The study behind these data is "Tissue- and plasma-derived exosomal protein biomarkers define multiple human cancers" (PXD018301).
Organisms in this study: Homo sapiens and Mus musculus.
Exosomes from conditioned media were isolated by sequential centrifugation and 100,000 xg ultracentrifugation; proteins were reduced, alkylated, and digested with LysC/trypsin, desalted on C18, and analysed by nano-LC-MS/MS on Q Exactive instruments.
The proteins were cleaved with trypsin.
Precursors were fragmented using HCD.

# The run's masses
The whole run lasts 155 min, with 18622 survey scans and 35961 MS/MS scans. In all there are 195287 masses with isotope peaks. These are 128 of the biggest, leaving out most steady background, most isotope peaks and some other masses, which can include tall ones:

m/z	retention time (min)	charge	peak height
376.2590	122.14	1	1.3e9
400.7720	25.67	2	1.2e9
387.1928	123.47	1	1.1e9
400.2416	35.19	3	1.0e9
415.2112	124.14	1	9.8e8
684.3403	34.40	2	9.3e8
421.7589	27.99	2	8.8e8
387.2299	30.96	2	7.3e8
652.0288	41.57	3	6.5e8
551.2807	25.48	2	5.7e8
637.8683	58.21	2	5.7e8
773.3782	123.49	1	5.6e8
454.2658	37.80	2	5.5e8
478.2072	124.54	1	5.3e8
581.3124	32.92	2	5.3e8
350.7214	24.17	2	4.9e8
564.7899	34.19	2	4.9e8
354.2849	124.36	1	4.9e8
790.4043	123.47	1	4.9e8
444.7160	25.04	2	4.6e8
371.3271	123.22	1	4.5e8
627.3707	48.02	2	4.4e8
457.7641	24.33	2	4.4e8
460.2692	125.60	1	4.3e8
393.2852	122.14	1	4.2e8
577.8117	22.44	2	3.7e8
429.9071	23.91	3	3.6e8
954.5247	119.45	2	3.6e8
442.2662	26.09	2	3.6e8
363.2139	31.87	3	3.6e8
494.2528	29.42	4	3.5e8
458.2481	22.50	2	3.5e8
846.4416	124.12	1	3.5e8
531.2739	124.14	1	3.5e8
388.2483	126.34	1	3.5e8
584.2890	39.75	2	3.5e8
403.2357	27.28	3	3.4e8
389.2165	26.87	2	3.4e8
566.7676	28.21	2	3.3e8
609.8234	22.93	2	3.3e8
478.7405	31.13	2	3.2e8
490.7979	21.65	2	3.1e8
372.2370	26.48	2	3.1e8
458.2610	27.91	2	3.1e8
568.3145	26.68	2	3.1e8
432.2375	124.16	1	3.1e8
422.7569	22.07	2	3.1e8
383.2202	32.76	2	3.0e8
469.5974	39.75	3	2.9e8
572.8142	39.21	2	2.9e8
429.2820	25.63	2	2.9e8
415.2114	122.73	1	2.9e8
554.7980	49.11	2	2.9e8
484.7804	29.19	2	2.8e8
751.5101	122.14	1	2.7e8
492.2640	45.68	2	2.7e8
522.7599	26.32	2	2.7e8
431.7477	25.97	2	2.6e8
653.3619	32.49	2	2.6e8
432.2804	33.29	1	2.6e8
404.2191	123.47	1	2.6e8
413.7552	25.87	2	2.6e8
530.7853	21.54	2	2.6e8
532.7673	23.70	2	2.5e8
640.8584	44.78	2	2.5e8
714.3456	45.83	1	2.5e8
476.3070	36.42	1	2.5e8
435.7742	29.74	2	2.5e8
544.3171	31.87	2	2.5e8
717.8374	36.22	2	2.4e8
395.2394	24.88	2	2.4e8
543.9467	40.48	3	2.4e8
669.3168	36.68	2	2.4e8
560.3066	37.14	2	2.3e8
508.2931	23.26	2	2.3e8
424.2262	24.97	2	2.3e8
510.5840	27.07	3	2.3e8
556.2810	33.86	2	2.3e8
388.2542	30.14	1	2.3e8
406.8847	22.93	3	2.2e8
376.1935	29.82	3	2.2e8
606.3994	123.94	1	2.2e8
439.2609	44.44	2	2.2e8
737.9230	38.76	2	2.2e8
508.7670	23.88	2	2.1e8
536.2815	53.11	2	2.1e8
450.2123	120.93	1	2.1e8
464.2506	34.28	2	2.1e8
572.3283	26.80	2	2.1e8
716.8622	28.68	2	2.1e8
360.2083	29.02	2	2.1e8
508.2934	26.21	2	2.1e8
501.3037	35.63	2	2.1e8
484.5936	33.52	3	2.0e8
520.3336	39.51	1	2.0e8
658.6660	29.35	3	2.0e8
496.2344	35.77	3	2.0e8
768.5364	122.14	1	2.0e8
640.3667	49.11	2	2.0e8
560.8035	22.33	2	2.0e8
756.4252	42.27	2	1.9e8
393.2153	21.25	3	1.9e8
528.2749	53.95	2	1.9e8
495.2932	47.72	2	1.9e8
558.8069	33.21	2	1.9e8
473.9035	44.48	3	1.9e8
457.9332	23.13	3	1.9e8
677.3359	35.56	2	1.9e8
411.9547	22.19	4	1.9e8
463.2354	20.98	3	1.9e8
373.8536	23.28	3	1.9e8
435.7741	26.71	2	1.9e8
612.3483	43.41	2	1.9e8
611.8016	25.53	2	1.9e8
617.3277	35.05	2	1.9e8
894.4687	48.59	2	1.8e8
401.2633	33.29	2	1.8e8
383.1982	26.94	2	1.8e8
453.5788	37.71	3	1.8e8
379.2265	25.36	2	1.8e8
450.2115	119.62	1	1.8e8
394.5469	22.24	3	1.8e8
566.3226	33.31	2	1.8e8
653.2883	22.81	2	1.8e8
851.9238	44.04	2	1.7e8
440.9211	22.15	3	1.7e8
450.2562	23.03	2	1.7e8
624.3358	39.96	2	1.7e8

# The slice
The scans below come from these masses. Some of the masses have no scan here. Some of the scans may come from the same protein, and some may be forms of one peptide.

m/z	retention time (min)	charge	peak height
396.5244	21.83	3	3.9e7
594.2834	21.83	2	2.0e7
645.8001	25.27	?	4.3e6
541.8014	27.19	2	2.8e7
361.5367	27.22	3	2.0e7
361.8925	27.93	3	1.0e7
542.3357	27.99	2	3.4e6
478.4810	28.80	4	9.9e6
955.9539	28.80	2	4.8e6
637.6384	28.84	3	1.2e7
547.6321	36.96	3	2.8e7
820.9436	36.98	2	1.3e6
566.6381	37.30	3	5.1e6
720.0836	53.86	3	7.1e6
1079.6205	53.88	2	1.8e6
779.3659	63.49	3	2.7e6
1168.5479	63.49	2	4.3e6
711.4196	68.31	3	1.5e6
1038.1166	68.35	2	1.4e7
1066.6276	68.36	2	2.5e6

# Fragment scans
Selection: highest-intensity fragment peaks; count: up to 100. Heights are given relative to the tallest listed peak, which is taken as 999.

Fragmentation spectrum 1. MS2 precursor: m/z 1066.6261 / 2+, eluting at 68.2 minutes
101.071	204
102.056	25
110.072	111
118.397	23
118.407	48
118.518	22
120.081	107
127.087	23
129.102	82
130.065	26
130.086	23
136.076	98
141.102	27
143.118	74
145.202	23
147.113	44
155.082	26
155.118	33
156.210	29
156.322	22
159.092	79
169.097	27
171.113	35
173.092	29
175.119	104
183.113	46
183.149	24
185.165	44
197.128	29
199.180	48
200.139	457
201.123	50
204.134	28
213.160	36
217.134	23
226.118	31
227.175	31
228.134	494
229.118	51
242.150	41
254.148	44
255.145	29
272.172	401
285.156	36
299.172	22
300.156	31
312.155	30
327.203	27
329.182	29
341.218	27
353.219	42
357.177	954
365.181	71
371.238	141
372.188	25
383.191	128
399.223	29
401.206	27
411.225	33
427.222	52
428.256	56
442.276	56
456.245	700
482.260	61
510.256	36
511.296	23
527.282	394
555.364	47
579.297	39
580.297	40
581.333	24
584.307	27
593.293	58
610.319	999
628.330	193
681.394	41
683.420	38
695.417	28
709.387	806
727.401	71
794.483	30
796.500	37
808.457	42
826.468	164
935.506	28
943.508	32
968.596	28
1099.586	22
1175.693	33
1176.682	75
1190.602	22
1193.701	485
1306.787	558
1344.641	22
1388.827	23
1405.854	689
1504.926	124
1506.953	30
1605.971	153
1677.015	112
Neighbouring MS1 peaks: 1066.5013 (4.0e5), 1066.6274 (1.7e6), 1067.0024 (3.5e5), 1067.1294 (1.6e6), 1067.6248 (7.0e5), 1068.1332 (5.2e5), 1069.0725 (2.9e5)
ID: [+57.0215]-AVEVATVVIQPTALQLAVPR
Posterior probability: 0.75
Other contenders: something else, 0.25
Source protein: Prostaglandin F2 receptor negative regulator (Ptgfrn, Q9WV91), if the peptide is right
Marked peaks:
  101.071 a_1
  102.056 imm E
  143.118 internal VA-CO
  155.082 internal AT-H2O
  171.113 internal VA
  173.092 internal AT
  175.119 y_1
  183.113 internal TV-H2O
  185.165 internal VI-CO
  197.128 internal VP
  200.139 a_2
  201.123 internal TV
  213.160 internal VI
  226.118 internal QP
  228.134 b_2
  229.118 internal VE
  242.150 internal IQ
  255.145 y_2-NH3
  272.172 y_2
  300.156 internal EVA
  329.182 a_3
  341.218 internal VIQ
  357.177 b_3
  371.238 y_3
  399.223 internal VEVA
  401.206 internal EVAT
  442.276 y_4
  456.245 b_4
  527.282 b_5
  555.364 y_5
  610.319 b_6-H2O
  628.330 b_6
  683.420 y_6
  709.387 b_7-H2O
  727.401 b_7
  794.483 y_15-H2O++
  796.500 y_7
  808.457 b_8-H2O
  826.468 b_8
  968.596 y_9
  1175.693 y_11-H2O
  1176.682 y_11-NH3
  1193.701 y_11
  1306.787 y_12
  1388.827 y_13-NH3
  1405.854 y_13
  1504.926 y_14
  1605.971 y_15
  1677.015 y_16

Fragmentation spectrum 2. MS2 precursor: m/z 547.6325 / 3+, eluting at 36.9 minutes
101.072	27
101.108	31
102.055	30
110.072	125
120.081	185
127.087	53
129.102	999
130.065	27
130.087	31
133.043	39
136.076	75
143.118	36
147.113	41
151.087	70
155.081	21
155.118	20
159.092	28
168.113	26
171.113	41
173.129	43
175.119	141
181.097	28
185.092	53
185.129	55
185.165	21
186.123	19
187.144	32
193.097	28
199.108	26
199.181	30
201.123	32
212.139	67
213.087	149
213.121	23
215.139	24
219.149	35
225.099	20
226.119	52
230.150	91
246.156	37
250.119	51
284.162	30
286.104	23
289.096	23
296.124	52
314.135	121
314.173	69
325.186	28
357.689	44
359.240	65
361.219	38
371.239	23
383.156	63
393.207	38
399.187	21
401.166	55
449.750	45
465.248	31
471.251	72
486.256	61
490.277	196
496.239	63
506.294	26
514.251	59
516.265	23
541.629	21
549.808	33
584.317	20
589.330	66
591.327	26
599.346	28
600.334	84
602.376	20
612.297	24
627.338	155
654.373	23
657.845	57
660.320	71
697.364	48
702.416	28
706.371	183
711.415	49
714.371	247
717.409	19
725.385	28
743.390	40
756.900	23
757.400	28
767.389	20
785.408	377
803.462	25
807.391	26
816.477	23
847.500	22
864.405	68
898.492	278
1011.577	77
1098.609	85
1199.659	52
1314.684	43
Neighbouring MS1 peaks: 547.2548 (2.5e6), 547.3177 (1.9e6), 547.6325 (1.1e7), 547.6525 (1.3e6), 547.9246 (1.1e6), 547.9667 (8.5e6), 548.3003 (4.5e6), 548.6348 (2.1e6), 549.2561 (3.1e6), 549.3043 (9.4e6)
ID: KTPDTSLLASHMLAR
Posterior probability: 0.99
Source protein: Prostaglandin F2 receptor negative regulator (Ptgfrn, Q9WV91)
Marked peaks:
  101.108 a_1
  110.072 imm H
  171.113 internal TP-CO
  173.129 internal SL-CO
  175.119 y_1
  181.097 internal TP-H2O
  185.092 internal PD-CO
  185.129 internal LA
  199.108 internal TP
  201.123 internal SL
  212.139 b_2-H2O
  213.087 internal PD
  213.121 b_2-NH3
  225.099 internal SH
  230.150 b_2
  246.156 y_2
  296.124 internal TPD-H2O
  314.135 internal TPD
  314.173 y_5++
  357.689 y_6++
  359.240 y_3
  393.207 y_7++
  401.166 internal PDTS
  449.750 y_8++
  471.251 y_13+++
  490.277 y_4
  506.294 y_9++
  514.251 internal PDTSL
  541.629 prec-H2O+++
  549.808 y_10++
  591.327 y_11-H2O++
  600.334 y_11++
  612.297 b_6-H2O
  627.338 y_5
  657.845 y_12++
  697.364 y_13-H2O++
  706.371 y_13++
  714.371 y_6
  725.385 b_7-H2O
  743.390 b_7
  756.900 y_14++
  757.400 y_14++ isotope
  785.408 y_7
  898.492 y_8
  1011.577 y_9
  1098.609 y_10
  1199.659 y_11
  1314.684 y_12

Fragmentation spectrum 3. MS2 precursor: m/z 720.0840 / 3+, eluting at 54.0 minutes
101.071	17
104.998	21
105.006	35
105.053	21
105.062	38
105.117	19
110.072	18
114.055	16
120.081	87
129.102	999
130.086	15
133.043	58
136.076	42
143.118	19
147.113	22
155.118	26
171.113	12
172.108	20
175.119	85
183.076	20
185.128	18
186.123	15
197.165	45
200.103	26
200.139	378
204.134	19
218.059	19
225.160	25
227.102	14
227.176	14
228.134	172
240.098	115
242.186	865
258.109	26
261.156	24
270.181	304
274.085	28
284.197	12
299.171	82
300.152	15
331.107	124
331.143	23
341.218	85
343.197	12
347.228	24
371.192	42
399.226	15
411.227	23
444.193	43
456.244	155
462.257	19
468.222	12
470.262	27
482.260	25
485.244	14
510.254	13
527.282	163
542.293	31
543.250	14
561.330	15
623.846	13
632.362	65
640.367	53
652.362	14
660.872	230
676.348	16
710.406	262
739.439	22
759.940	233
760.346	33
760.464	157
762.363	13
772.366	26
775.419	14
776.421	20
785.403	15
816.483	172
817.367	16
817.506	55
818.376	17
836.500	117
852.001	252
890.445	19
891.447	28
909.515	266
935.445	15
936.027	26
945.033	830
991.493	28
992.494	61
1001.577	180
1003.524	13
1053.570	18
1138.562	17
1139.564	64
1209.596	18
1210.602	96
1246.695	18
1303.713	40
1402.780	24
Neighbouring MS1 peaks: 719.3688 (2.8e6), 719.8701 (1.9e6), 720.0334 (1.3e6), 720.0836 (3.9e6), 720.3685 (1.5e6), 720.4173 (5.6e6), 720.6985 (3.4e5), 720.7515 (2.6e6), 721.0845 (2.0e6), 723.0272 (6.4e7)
ID: [+57.0215]-VLADALVVGPSSRPPPGLSLR
Posterior probability: 0.85
Other contenders: something else, 0.15
Source protein: Prostaglandin F2 receptor negative regulator (Ptgfrn, Q9WV91)
Marked peaks:
  129.102 a_1
  143.118 internal GL-CO
  171.113 internal GL
  175.119 y_1
  185.128 internal LA
  242.186 a_2
  258.109 internal ADA
  270.181 b_2
  284.197 internal ALV
  341.218 b_3
  371.192 internal LADA
  399.226 internal DALV
  456.244 b_4
  527.282 b_5
  623.846 y_12-NH3++
  632.362 y_12++
  640.367 b_6
  652.362 y_13-NH3++
  660.872 y_13++
  710.406 b_14++
  739.439 b_7
  759.940 y_15++
  816.483 y_16++
  836.500 y_8
  852.001 y_17++
  909.515 y_18++
  936.027 b_19++
  945.033 y_19++
  1001.577 y_20++
  1246.695 y_12-NH3
  1303.713 y_13-NH3
  1402.780 b_14-NH3

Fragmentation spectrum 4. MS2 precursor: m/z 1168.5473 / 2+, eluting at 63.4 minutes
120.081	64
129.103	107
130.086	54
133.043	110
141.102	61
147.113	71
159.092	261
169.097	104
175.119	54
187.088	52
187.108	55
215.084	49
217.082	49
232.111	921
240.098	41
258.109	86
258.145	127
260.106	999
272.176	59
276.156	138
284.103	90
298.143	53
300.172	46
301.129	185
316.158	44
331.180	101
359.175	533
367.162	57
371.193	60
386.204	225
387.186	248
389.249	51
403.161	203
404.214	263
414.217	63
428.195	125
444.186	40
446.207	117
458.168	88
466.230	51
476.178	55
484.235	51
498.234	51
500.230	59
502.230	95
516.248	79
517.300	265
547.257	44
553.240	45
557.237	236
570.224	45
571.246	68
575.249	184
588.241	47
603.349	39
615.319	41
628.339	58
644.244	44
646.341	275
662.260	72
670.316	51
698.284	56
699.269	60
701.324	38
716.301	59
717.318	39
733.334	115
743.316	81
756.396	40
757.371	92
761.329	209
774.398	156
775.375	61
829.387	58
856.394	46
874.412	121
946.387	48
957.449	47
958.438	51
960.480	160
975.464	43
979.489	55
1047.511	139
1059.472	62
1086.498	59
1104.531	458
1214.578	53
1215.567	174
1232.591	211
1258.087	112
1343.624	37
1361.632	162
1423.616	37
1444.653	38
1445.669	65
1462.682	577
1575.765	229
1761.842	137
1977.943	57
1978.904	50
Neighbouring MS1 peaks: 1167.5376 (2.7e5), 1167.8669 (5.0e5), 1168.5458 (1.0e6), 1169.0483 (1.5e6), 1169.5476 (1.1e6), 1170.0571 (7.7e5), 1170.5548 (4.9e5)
ID: C[+57.0215]VVSEWITEQGSWQEIQEK
Posterior probability: 0.99
Source protein: Prostaglandin F2 receptor negative regulator (Ptgfrn, Q9WV91)
Marked peaks:
  129.103 y_1-H2O
  130.086 y_1-NH3
  133.043 a_1
  147.113 y_1
  159.092 imm W
  169.097 internal VS-H2O
  187.108 internal VS
  217.082 internal SE
  232.111 a_2
  240.098 internal EQ-H2O
  258.109 internal EQ
  258.145 y_2-H2O
  260.106 b_2
  272.176 internal WI-CO
  276.156 y_2
  300.172 internal WI
  331.180 a_3
  359.175 b_3
  371.193 internal QEI
  386.204 y_3-H2O
  387.186 y_3-NH3
  403.161 internal SEW
  404.214 y_3
  428.195 b_4-H2O
  444.186 internal WQE
  446.207 b_4
  502.230 internal VSEW
  516.248 internal SEWI
  517.300 y_4
  547.257 a_5
  557.237 b_5-H2O
  575.249 b_5
  646.341 y_5
  733.334 a_6
  743.316 b_6-H2O
  756.396 y_6-H2O
  757.371 y_6-NH3
  761.329 b_6
  774.398 y_6
  874.412 b_7
  957.449 b_8-H2O
  960.480 y_7
  975.464 b_8
  1047.511 y_8
  1086.498 b_9-H2O
  1104.531 y_9
  1214.578 y_10-H2O
  1215.567 y_10-NH3
  1232.591 y_10
  1343.624 y_11-H2O
  1361.632 y_11
  1462.682 y_12
  1575.765 y_13
  1761.842 y_14

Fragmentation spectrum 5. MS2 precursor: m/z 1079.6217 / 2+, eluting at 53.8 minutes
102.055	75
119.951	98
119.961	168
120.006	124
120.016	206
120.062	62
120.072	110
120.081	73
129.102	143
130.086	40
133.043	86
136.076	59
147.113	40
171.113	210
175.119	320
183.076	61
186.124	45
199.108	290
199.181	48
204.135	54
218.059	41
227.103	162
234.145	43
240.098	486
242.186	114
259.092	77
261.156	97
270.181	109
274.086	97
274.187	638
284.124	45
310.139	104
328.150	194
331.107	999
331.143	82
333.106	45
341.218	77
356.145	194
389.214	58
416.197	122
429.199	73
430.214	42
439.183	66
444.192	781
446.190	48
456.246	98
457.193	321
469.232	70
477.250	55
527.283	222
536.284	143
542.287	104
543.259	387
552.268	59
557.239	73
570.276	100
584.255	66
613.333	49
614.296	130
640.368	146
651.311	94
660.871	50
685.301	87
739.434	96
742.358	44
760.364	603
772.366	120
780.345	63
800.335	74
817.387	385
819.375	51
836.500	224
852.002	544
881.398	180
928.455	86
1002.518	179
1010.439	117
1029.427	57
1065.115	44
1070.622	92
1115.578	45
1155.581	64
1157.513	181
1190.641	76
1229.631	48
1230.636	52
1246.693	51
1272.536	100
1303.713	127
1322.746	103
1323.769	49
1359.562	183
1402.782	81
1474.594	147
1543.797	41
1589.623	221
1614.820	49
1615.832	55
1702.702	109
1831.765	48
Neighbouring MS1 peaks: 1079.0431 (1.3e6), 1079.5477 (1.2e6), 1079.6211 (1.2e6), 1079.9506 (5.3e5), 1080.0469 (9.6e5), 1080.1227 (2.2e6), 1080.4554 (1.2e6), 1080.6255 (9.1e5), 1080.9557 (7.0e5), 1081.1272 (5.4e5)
ID: [+57.0215]-VLADALVVGPSSRPPPGLSLR
Posterior probability: 0.35
Other contenders: something else, 0.65
Source protein: Prostaglandin F2 receptor negative regulator (Ptgfrn, Q9WV91), if the peptide is right
Marked peaks:
  129.102 a_1
  175.119 y_1
  242.186 a_2
  270.181 b_2
  341.218 b_3
  456.246 b_4
  527.283 b_5
  640.368 b_6
  660.871 y_13++
  739.434 b_7
  836.500 y_8
  852.002 y_17++
  1070.622 prec-H2O++
  1246.693 y_12-NH3
  1303.713 y_13-NH3
  1322.746 b_13
  1402.782 b_14-NH3

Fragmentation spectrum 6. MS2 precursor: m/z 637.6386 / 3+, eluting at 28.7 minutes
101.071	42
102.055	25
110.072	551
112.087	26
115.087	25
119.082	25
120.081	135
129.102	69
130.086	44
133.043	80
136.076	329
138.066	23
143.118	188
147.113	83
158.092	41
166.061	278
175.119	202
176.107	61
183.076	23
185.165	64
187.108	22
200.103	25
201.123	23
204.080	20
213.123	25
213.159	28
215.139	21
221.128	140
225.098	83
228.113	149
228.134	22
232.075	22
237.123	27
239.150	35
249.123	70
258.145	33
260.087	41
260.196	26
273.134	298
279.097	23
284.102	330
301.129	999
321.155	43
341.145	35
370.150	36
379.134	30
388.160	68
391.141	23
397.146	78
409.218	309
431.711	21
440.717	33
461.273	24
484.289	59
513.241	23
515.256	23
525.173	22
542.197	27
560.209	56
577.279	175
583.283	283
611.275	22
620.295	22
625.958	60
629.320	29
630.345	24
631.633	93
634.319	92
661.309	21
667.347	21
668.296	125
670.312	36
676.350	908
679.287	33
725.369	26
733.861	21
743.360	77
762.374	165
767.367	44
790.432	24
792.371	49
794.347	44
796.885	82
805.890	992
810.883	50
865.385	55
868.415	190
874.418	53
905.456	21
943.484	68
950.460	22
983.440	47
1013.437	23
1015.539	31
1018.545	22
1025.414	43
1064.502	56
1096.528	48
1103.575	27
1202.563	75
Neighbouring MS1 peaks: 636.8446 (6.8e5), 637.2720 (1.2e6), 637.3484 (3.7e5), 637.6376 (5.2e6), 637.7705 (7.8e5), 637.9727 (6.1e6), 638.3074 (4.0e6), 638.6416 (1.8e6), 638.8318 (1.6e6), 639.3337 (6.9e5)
ID: YHSGDVRLDTVGSDAYR
Posterior probability: 0.99
Source protein: Prostaglandin F2 receptor negative regulator (Ptgfrn, Q9WV91)
Marked peaks:
  110.072 imm H
  112.087 imm R-NH3
  136.076 imm Y
  158.092 y_1-NH3
  175.119 y_1
  201.123 internal TV
  225.098 internal HS
  258.145 internal TVG
  260.087 internal SGD
  273.134 a_2
  301.129 b_2
  321.155 y_2-NH3
  370.150 b_3-H2O
  388.160 b_3
  397.146 internal HSGD
  409.218 y_3
  484.289 internal DVRL
  513.241 b_9-H2O++
  542.197 b_5-H2O
  560.209 b_5
  583.283 y_16+++
  611.275 y_5
  631.633 prec-H2O+++
  667.347 y_12-H2O++
  668.296 y_6
  676.350 y_12++
  733.861 y_13++
  762.374 y_14++
  767.367 y_7
  796.885 y_15-H2O++
  805.890 y_15++
  868.415 y_8
  874.418 y_16++
  983.440 y_9
  1096.528 y_10
Probably mixed in: FTC[+57.0215]AC[+57.0215]PDQFK [z=2] - y_1 147.113, b_2 249.123, y_5 634.319, y_6 794.347, y_7 865.385, y_8 1025.414

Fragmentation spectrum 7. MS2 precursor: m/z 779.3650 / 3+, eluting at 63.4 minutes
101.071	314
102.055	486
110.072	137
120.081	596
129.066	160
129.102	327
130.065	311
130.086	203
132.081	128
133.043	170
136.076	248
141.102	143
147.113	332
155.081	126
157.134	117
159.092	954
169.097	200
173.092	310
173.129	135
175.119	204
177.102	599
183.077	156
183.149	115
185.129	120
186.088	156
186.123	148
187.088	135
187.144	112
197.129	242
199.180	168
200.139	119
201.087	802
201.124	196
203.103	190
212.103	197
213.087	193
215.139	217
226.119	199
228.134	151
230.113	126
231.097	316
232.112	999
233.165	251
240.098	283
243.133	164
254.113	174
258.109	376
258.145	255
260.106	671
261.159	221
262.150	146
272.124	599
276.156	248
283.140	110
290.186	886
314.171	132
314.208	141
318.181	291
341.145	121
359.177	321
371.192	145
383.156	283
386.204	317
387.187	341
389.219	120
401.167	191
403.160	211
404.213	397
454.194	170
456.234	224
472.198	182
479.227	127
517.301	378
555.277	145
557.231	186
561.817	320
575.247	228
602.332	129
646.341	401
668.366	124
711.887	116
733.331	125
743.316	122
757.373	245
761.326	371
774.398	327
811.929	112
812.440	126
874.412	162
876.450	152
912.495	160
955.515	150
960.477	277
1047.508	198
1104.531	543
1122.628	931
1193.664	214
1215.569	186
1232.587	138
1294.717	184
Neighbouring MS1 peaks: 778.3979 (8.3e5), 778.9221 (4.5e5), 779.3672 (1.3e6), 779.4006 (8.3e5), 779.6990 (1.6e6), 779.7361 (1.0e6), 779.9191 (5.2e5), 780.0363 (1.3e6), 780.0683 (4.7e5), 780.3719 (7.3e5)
The same neutral mass as scan 4, at another charge and at about the same time. Shared peaks include that scan's y_3, y_4, y_5, y_6, y_7, y_8, y_9 and y_10.
ID: C[+57.0215]VVSEWITEQGSWQEIQEK
Posterior probability: 0.99
Source protein: Prostaglandin F2 receptor negative regulator (Ptgfrn, Q9WV91)
Marked peaks:
  101.071 imm Q
  102.055 imm E
  129.102 y_1-H2O
  130.086 y_1-NH3
  133.043 a_1
  147.113 y_1
  159.092 imm W
  232.112 a_2
  258.145 y_2-H2O
  260.106 b_2
  276.156 y_2
  359.177 b_3
  371.192 internal QEI
  386.204 y_3-H2O
  387.187 y_3-NH3
  403.160 internal SEW
  404.213 y_3
  517.301 y_4
  575.247 b_5
  646.341 y_5
  733.331 a_6
  743.316 b_6-H2O
  757.373 y_6-NH3
  761.326 b_6
  774.398 y_6
  874.412 b_7
  960.477 y_7
  1047.508 y_8
  1104.531 y_9
  1215.569 y_10-NH3
  1232.587 y_10

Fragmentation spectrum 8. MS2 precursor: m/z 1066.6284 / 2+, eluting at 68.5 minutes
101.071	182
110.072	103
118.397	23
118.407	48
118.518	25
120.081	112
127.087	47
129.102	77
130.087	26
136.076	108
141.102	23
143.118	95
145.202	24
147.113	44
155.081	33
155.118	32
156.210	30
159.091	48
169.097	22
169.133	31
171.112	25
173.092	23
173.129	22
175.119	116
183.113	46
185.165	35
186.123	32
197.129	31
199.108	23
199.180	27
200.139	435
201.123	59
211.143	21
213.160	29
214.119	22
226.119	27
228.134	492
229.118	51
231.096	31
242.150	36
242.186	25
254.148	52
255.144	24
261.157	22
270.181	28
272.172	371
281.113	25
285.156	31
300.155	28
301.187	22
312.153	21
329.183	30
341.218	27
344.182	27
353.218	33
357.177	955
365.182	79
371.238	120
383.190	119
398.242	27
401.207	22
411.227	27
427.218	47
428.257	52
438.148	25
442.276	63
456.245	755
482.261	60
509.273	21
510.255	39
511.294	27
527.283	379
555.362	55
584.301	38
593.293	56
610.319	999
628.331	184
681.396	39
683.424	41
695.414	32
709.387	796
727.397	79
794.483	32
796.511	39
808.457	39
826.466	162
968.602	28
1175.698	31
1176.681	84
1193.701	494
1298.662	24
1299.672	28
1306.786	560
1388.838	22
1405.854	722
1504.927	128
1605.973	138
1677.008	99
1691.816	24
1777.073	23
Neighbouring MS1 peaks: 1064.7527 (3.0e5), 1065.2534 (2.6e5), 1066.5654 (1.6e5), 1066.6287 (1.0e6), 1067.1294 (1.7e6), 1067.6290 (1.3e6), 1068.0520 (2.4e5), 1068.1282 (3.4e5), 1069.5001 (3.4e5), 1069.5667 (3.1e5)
ID: [+57.0215]-AVEVATVVIQPTALQLAVPR
Posterior probability: 0.75
Other contenders: something else, 0.25
Source protein: Prostaglandin F2 receptor negative regulator (Ptgfrn, Q9WV91), if the peptide is right
Marked peaks:
  101.071 a_1
  143.118 internal VA-CO
  155.081 internal AT-H2O
  169.133 internal VP-CO
  171.112 internal VA
  173.092 internal AT
  173.129 internal TV-CO
  175.119 y_1
  183.113 internal TV-H2O
  185.165 internal VI-CO
  197.129 internal VP
  199.108 internal PT
  200.139 a_2
  201.123 internal TV
  213.160 internal VI
  226.119 internal QP
  228.134 b_2
  229.118 internal VE
  242.150 internal IQ
  255.144 y_2-NH3
  272.172 y_2
  300.155 internal EVA
  329.183 a_3
  341.218 internal VIQ
  357.177 b_3
  371.238 y_3
  442.276 y_4
  456.245 b_4
  509.273 b_5-H2O
  527.283 b_5
  555.362 y_5
  610.319 b_6-H2O
  628.331 b_6
  683.424 y_6
  709.387 b_7-H2O
  727.397 b_7
  794.483 y_15-H2O++
  796.511 y_7
  808.457 b_8-H2O
  826.466 b_8
  1175.698 y_11-H2O
  1176.681 y_11-NH3
  1193.701 y_11
  1306.786 y_12
  1388.838 y_13-NH3
  1405.854 y_13
  1504.927 y_14
  1605.973 y_15
  1677.008 y_16

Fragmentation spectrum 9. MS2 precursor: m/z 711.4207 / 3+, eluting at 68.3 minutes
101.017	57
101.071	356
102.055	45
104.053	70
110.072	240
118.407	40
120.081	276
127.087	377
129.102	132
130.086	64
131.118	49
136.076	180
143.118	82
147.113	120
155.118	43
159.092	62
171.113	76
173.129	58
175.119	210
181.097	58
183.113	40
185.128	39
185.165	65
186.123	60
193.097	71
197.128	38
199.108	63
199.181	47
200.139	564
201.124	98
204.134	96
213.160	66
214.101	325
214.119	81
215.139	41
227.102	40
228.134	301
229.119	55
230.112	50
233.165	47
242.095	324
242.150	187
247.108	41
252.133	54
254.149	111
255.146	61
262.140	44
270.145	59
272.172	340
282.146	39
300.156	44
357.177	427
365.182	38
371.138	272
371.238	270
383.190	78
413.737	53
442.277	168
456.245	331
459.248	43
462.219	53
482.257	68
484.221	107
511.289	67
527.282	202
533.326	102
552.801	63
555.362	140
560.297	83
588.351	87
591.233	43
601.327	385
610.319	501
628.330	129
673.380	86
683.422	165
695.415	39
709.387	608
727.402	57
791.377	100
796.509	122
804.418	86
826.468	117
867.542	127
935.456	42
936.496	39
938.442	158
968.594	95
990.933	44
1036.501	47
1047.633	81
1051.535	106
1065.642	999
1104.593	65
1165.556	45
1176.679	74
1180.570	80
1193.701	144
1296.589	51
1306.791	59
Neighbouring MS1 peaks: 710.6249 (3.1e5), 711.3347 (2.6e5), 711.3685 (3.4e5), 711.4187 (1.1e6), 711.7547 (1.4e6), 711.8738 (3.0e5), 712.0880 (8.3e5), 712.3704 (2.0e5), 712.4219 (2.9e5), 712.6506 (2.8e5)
ID: [+57.0215]-AVEVATVVIQPTALQLAVPR
Posterior probability: 0.70
Other contenders: something else, 0.30
Source protein: Prostaglandin F2 receptor negative regulator (Ptgfrn, Q9WV91), if the peptide is right
Marked peaks:
  101.071 a_1
  102.055 imm E
  143.118 internal VA-CO
  171.113 internal VA
  173.129 internal TV-CO
  175.119 y_1
  181.097 internal PT-H2O
  183.113 internal TV-H2O
  185.128 internal AL
  185.165 internal VI-CO
  186.123 y_3++
  197.128 internal VP
  199.108 internal PT
  200.139 a_2
  201.124 internal TV
  213.160 internal VI
  228.134 b_2
  229.119 internal VE
  242.150 internal IQ
  252.133 internal PTA-H2O
  255.146 y_2-NH3
  270.145 internal PTA
  272.172 y_2
  282.146 internal EVA-H2O
  300.156 internal EVA
  357.177 b_3
  371.238 y_3
  442.277 y_4
  456.245 b_4
  511.289 internal PTALQ
  527.282 b_5
  533.326 y_10++
  555.362 y_5
  588.351 y_11-H2O++
  610.319 b_6-H2O
  628.330 b_6
  683.422 y_6
  709.387 b_7-H2O
  727.402 b_7
  796.509 y_7
  826.468 b_8
  867.542 y_8
  968.594 y_9
  1047.633 y_10-H2O
  1065.642 y_10
  1176.679 y_11-NH3
  1193.701 y_11
  1306.791 y_12

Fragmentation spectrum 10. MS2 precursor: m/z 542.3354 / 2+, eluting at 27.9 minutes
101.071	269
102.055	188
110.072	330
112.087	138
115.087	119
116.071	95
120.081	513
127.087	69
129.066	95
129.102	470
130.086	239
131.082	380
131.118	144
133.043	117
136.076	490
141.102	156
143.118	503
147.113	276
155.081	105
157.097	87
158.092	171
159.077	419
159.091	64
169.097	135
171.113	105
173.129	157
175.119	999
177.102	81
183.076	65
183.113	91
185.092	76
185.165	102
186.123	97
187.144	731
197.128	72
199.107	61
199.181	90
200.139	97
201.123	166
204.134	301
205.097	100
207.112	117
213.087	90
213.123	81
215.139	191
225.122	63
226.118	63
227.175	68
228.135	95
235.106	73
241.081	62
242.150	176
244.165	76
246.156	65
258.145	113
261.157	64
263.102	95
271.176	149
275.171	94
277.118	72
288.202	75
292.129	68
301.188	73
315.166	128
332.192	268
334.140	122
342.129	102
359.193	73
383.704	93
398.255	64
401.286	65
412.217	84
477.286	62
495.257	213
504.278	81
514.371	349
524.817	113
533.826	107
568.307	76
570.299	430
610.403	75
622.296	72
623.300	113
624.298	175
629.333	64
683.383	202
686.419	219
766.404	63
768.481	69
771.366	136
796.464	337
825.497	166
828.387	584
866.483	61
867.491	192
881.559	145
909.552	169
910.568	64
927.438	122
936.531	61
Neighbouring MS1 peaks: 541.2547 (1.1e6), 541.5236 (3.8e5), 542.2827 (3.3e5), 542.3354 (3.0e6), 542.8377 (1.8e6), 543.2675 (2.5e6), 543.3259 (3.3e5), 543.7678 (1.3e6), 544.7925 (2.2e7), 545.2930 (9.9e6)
ID: LQRGDILLR
Posterior probability: 0.98
Source protein: Prostaglandin F2 receptor negative regulator (Ptgfrn, Q9WV91)
Marked peaks:
  101.071 imm Q
  112.087 imm R-NH3
  158.092 y_1-NH3
  175.119 y_1
  225.122 b_2-NH3
  242.150 b_2
  271.176 y_2-NH3
  288.202 y_2
  398.255 b_3
  401.286 y_3
  514.371 y_4
  533.826 prec-NH3++
  570.299 b_5
  683.383 b_6
  686.419 y_6
  796.464 b_7
  825.497 y_7-NH3
  881.559 a_8
  909.552 b_8

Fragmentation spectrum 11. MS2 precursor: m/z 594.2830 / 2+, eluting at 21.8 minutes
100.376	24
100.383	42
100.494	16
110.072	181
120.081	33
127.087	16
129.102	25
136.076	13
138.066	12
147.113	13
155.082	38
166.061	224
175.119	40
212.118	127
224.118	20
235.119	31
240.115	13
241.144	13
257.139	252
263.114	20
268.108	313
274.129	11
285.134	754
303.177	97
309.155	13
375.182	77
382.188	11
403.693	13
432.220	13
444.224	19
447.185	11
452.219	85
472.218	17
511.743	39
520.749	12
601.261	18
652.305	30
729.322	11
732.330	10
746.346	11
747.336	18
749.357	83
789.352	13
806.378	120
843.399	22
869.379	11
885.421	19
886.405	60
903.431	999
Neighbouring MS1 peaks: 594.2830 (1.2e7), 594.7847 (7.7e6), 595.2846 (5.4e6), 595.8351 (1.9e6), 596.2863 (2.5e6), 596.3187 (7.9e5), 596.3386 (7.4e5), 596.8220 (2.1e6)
ID: FHPGPGYEQR
Posterior probability: 0.99
Source protein: Prostaglandin F2 receptor negative regulator (Ptgfrn, Q9WV91)
Marked peaks:
  110.072 imm H
  120.081 imm F
  127.087 internal PG-CO
  136.076 imm Y
  155.082 internal PG
  175.119 y_1
  235.119 internal HP
  257.139 a_2
  285.134 b_2
  303.177 y_2
  309.155 internal PGPG
  375.182 y_6++
  382.188 b_3
  403.693 y_7++
  432.220 y_3
  447.185 internal PGYE
  452.219 y_8++
  472.218 internal PGPGY
  511.743 y_9-H2O++
  520.749 y_9++
  601.261 internal PGPGYE
  652.305 y_5
  732.330 y_6-NH3
  749.357 y_6
  789.352 y_7-NH3
  806.378 y_7
  885.421 y_8-H2O
  886.405 y_8-NH3
  903.431 y_8

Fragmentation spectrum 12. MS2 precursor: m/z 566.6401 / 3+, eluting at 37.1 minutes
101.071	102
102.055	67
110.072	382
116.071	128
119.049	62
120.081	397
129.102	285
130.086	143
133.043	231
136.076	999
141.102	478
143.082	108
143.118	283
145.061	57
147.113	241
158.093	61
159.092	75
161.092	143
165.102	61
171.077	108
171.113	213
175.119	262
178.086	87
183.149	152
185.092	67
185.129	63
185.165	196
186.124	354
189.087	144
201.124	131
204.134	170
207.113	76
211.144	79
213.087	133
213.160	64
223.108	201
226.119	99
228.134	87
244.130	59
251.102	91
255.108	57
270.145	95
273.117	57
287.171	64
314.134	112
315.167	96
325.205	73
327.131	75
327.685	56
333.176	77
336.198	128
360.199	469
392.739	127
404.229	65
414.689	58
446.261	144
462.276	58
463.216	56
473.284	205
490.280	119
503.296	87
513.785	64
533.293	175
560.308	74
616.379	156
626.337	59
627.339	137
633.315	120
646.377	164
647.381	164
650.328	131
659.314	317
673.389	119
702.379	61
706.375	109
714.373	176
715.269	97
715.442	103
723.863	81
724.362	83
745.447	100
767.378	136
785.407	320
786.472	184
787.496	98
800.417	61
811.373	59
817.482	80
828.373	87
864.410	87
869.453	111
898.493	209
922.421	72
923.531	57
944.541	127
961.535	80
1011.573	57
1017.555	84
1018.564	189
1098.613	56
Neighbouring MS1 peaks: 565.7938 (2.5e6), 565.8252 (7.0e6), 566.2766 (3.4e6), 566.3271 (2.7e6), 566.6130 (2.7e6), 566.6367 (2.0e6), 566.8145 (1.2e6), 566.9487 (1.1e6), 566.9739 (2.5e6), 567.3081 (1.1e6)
ID: [+57.0215]-KTPDTSLLASHMLAR
Posterior probability: 0.45
Other contenders: K[+57.0215]TPDTSLLASHMLAR, 0.40
Same sequence; the site is what is uncertain.
Source protein: Prostaglandin F2 receptor negative regulator (Ptgfrn, Q9WV91)
Marked peaks, taking the likeliest candidate:
  110.072 imm H
  158.093 y_1-NH3
  175.119 y_1
  186.124 b_1
  270.145 b_2-NH3
  287.171 b_2
  490.280 y_4
  627.339 y_5
  706.375 y_13++
  714.373 y_6
  785.407 y_7
  800.417 b_7
  898.493 y_8
  1011.573 y_9
  1098.613 y_10

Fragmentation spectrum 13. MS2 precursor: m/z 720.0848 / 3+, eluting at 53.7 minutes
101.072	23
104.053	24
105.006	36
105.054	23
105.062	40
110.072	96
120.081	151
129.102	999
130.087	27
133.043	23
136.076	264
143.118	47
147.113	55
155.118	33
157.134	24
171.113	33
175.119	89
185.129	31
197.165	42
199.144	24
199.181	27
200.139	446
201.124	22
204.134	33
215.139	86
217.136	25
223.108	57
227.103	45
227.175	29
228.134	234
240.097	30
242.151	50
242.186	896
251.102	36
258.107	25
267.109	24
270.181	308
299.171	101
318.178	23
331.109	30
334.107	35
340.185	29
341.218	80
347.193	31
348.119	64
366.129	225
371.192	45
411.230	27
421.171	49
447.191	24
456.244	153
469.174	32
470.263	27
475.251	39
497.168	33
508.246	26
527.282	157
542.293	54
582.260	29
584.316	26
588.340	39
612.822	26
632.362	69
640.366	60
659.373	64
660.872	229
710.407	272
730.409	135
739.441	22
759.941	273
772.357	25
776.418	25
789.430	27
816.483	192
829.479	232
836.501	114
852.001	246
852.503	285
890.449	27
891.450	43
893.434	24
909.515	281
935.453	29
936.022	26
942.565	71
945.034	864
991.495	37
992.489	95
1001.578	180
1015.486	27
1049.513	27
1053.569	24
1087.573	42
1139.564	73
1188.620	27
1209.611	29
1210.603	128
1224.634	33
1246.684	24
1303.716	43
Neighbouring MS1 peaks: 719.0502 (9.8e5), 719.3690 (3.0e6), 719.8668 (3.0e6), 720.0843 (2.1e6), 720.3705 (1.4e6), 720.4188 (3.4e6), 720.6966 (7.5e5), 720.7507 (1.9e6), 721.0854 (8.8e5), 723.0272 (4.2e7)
Same precursor as scan 3 and at about the same time. Shared peaks include scan 3's y_12++, y_13++, y_15++, y_16++, y_17++, y_18++, y_19++ and y_20++.
ID: [+57.0215]-VLADALVVGPSSRPPPGLSLR
Posterior probability: 0.85
Other contenders: something else, 0.15
Source protein: Prostaglandin F2 receptor negative regulator (Ptgfrn, Q9WV91)
Marked peaks:
  129.102 a_1
  143.118 internal GL-CO
  157.134 internal LA-CO
  171.113 internal GL
  175.119 y_1
  185.129 internal LA
  199.144 internal VV
  201.124 internal LS
  242.186 a_2
  258.107 internal ADA
  270.181 b_2
  341.218 b_3
  371.192 internal LADA
  456.244 b_4
  527.282 b_5
  632.362 y_12++
  640.366 b_6
  660.872 y_13++
  710.407 b_14++
  739.441 b_7
  759.941 y_15++
  816.483 y_16++
  836.501 y_8
  852.001 y_17++
  852.503 y_17++ isotope
  909.515 y_18++
  936.022 b_19++
  945.034 y_19++
  1001.578 y_20++
  1246.684 y_12-NH3
  1303.716 y_13-NH3

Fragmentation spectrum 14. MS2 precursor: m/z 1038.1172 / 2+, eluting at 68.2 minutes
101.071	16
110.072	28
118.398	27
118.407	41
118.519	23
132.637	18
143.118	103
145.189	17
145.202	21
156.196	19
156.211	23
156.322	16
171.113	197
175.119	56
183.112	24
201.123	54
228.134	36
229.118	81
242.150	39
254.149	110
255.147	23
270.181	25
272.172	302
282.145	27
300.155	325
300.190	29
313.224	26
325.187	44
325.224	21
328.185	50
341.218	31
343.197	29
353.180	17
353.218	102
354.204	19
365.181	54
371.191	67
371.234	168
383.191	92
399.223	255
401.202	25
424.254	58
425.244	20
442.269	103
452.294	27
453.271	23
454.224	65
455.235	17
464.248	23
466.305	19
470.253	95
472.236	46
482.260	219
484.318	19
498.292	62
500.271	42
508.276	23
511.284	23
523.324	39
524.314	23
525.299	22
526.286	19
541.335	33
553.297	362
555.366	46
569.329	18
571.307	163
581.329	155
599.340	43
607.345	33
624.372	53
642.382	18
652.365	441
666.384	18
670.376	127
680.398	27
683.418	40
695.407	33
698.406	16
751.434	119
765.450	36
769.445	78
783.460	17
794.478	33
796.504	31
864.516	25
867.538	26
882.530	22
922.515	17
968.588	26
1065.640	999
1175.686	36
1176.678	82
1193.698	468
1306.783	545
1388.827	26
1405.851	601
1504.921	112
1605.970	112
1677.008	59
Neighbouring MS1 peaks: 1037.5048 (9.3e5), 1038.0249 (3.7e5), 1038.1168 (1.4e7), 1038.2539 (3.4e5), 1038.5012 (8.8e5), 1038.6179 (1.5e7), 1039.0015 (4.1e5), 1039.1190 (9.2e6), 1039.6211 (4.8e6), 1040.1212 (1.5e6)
ID: AVEVATVVIQPTALQLAVPR
Posterior probability: 0.99
Source protein: Prostaglandin F2 receptor negative regulator (Ptgfrn, Q9WV91)
Marked peaks:
  101.071 imm Q
  143.118 a_2
  171.113 b_2
  175.119 y_1
  183.112 internal TV-H2O
  201.123 internal TV
  229.118 internal VE
  242.150 internal IQ
  255.147 y_2-NH3
  272.172 y_2
  282.145 b_3-H2O
  300.155 b_3
  300.190 internal TVV
  328.185 internal VEV
  341.218 internal VIQ
  399.223 b_4
  401.202 internal EVAT
  511.284 internal PTALQ
  524.314 y_10-H2O++
  553.297 b_6-H2O
  555.366 y_5
  571.307 b_6
  624.372 internal PTALQL
  642.382 a_7
  652.365 b_7-H2O
  670.376 b_7
  683.418 y_6
  751.434 b_8-H2O
  769.445 b_8
  794.478 y_15-H2O++
  796.504 y_7
  864.516 b_9-H2O
  867.538 y_8
  882.530 b_9
  968.588 y_9
  1065.640 y_10
  1175.686 y_11-H2O
  1176.678 y_11-NH3
  1193.698 y_11
  1306.783 y_12
  1388.827 y_13-NH3
  1405.851 y_13
  1504.921 y_14
  1605.970 y_15
  1677.008 y_16

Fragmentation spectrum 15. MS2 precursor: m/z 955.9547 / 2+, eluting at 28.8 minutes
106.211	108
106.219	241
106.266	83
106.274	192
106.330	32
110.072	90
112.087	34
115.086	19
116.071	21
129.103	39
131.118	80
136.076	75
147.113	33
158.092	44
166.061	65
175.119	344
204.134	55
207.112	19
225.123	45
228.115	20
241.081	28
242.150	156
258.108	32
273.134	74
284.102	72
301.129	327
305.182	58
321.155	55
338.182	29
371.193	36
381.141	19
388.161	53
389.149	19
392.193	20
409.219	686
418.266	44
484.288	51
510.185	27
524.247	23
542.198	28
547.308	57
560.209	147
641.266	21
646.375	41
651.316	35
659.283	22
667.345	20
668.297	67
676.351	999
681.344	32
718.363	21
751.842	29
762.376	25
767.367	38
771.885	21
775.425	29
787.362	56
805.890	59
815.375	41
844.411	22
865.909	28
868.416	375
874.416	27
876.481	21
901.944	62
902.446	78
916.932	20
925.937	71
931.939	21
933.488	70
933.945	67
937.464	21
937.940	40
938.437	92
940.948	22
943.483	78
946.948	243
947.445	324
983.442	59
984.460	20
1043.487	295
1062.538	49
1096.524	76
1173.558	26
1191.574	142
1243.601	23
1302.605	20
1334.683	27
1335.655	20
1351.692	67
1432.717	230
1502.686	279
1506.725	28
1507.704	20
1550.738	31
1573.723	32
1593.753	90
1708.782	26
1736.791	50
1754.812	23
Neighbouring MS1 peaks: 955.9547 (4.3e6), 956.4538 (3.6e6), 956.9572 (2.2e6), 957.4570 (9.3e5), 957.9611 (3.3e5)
The same neutral mass as scan 6, in a different charge state and at about the same time. Shared peaks include scan 6's y_7, y_8, y_9, y_10, y_12++, y_14++, y_15++ and y_16++.
ID: YHSGDVRLDTVGSDAYR
Posterior probability: 0.99
Source protein: Prostaglandin F2 receptor negative regulator (Ptgfrn, Q9WV91)
Marked peaks:
  110.072 imm H
  112.087 imm R-NH3
  136.076 imm Y
  158.092 y_1-NH3
  175.119 y_1
  273.134 a_2
  301.129 b_2
  321.155 y_2-NH3
  338.182 y_2
  388.161 b_3
  392.193 y_3-NH3
  409.219 y_3
  484.288 internal DVRL
  524.247 y_4
  542.198 b_5-H2O
  560.209 b_5
  641.266 b_6-H2O
  659.283 b_6
  667.345 y_12-H2O++
  668.297 y_6
  676.351 y_12++
  751.842 b_14++
  762.376 y_14++
  767.367 y_7
  787.362 b_15++
  805.890 y_15++
  815.375 b_7
  865.909 y_16-NH3++
  868.416 y_8
  874.416 y_16++
  946.948 prec-H2O++
  947.445 prec-NH3++
  983.442 y_9
  1043.487 b_9
  1096.524 y_10
  1243.601 b_11
  1351.692 y_12
  1502.686 b_14
  1506.725 y_14-NH3
  1573.723 b_15
  1593.753 y_15-NH3
  1708.782 a_16
  1736.791 b_16

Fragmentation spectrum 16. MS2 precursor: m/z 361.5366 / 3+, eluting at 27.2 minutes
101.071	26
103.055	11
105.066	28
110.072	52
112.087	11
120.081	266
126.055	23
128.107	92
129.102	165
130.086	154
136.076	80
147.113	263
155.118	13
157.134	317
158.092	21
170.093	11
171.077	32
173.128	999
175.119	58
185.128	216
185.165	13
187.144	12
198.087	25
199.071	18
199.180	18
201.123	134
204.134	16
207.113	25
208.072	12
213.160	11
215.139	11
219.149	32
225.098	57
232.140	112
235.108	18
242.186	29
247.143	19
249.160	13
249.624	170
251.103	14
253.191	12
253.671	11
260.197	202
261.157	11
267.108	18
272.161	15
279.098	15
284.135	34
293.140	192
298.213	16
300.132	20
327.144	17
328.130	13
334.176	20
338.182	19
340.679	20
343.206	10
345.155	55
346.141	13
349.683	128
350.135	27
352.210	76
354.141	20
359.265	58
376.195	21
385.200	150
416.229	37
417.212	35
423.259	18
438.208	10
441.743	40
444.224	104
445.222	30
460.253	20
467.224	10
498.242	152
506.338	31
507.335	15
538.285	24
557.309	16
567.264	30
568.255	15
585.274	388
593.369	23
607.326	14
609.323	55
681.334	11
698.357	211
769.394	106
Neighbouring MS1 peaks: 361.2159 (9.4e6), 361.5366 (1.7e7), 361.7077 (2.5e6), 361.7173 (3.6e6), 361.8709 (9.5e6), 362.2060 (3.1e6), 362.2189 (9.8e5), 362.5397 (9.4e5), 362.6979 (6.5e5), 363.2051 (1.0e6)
ID: SILALSHEGR
Posterior probability: 0.99
Source protein: Prostaglandin F2 receptor negative regulator (Ptgfrn, Q9WV91)
Marked peaks:
  110.072 imm H
  112.087 imm R-NH3
  157.134 internal LA-CO
  158.092 y_1-NH3
  173.128 a_2
  175.119 y_1
  185.128 internal LA
  201.123 b_2
  225.098 internal SH
  232.140 y_2
  249.624 y_4++
  267.108 internal HE
  272.161 internal ALS
  284.135 y_5-H2O++
  293.140 y_5++
  298.213 internal ILA
  338.182 internal LSH
  340.679 y_6-H2O++
  349.683 y_6++
  354.141 internal SHE
  376.195 y_7-H2O++
  385.200 y_7++
  441.743 y_8++
  467.224 internal LSHE
  498.242 y_4
  567.264 y_5-H2O
  585.274 y_5
  681.334 y_6-NH3
  698.357 y_6
  769.394 y_7

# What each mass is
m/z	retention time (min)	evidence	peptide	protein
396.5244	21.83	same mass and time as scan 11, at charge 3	FHPGPGYEQR	Ptgfrn
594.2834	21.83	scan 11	FHPGPGYEQR	Ptgfrn
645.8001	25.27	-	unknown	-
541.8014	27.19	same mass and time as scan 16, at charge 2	SILALSHEGR	Ptgfrn
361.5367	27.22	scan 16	SILALSHEGR	Ptgfrn
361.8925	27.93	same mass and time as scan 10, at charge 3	LQRGDILLR	Ptgfrn
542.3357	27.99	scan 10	LQRGDILLR	Ptgfrn
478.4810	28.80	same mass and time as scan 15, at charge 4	YHSGDVRLDTVGSDAYR	Ptgfrn
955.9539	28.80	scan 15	YHSGDVRLDTVGSDAYR	Ptgfrn
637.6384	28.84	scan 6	YHSGDVRLDTVGSDAYR	Ptgfrn
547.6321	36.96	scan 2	KTPDTSLLASHMLAR	Ptgfrn
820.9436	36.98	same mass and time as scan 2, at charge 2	KTPDTSLLASHMLAR	Ptgfrn
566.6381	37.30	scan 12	[+57.0215]-KTPDTSLLASHMLAR (site uncertain)	Ptgfrn
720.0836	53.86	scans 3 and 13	[+57.0215]-VLADALVVGPSSRPPPGLSLR	Ptgfrn
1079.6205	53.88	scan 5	[+57.0215]-VLADALVVGPSSRPPPGLSLR (only a guess)	Ptgfrn, if the peptide is right
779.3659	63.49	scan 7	C[+57.0215]VVSEWITEQGSWQEIQEK	Ptgfrn
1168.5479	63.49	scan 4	C[+57.0215]VVSEWITEQGSWQEIQEK	Ptgfrn
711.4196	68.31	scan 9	[+57.0215]-AVEVATVVIQPTALQLAVPR (uncertain)	Ptgfrn, if the peptide is right
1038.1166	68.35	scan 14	AVEVATVVIQPTALQLAVPR	Ptgfrn
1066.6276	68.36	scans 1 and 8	[+57.0215]-AVEVATVVIQPTALQLAVPR (uncertain)	Ptgfrn, if the peptide is right

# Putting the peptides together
- Scans 2, 3, 4, 6, 7, 10, 11, 12, 13, 14, 15 and 16: 8 peptides of Prostaglandin F2 receptor negative regulator (Ptgfrn, Q9WV91). These scans cover residues 87-95, 140-160, 195-231, 247-285 and 319-333 of its 879 residues. Scans 1, 5, 8 and 9 may belong here too.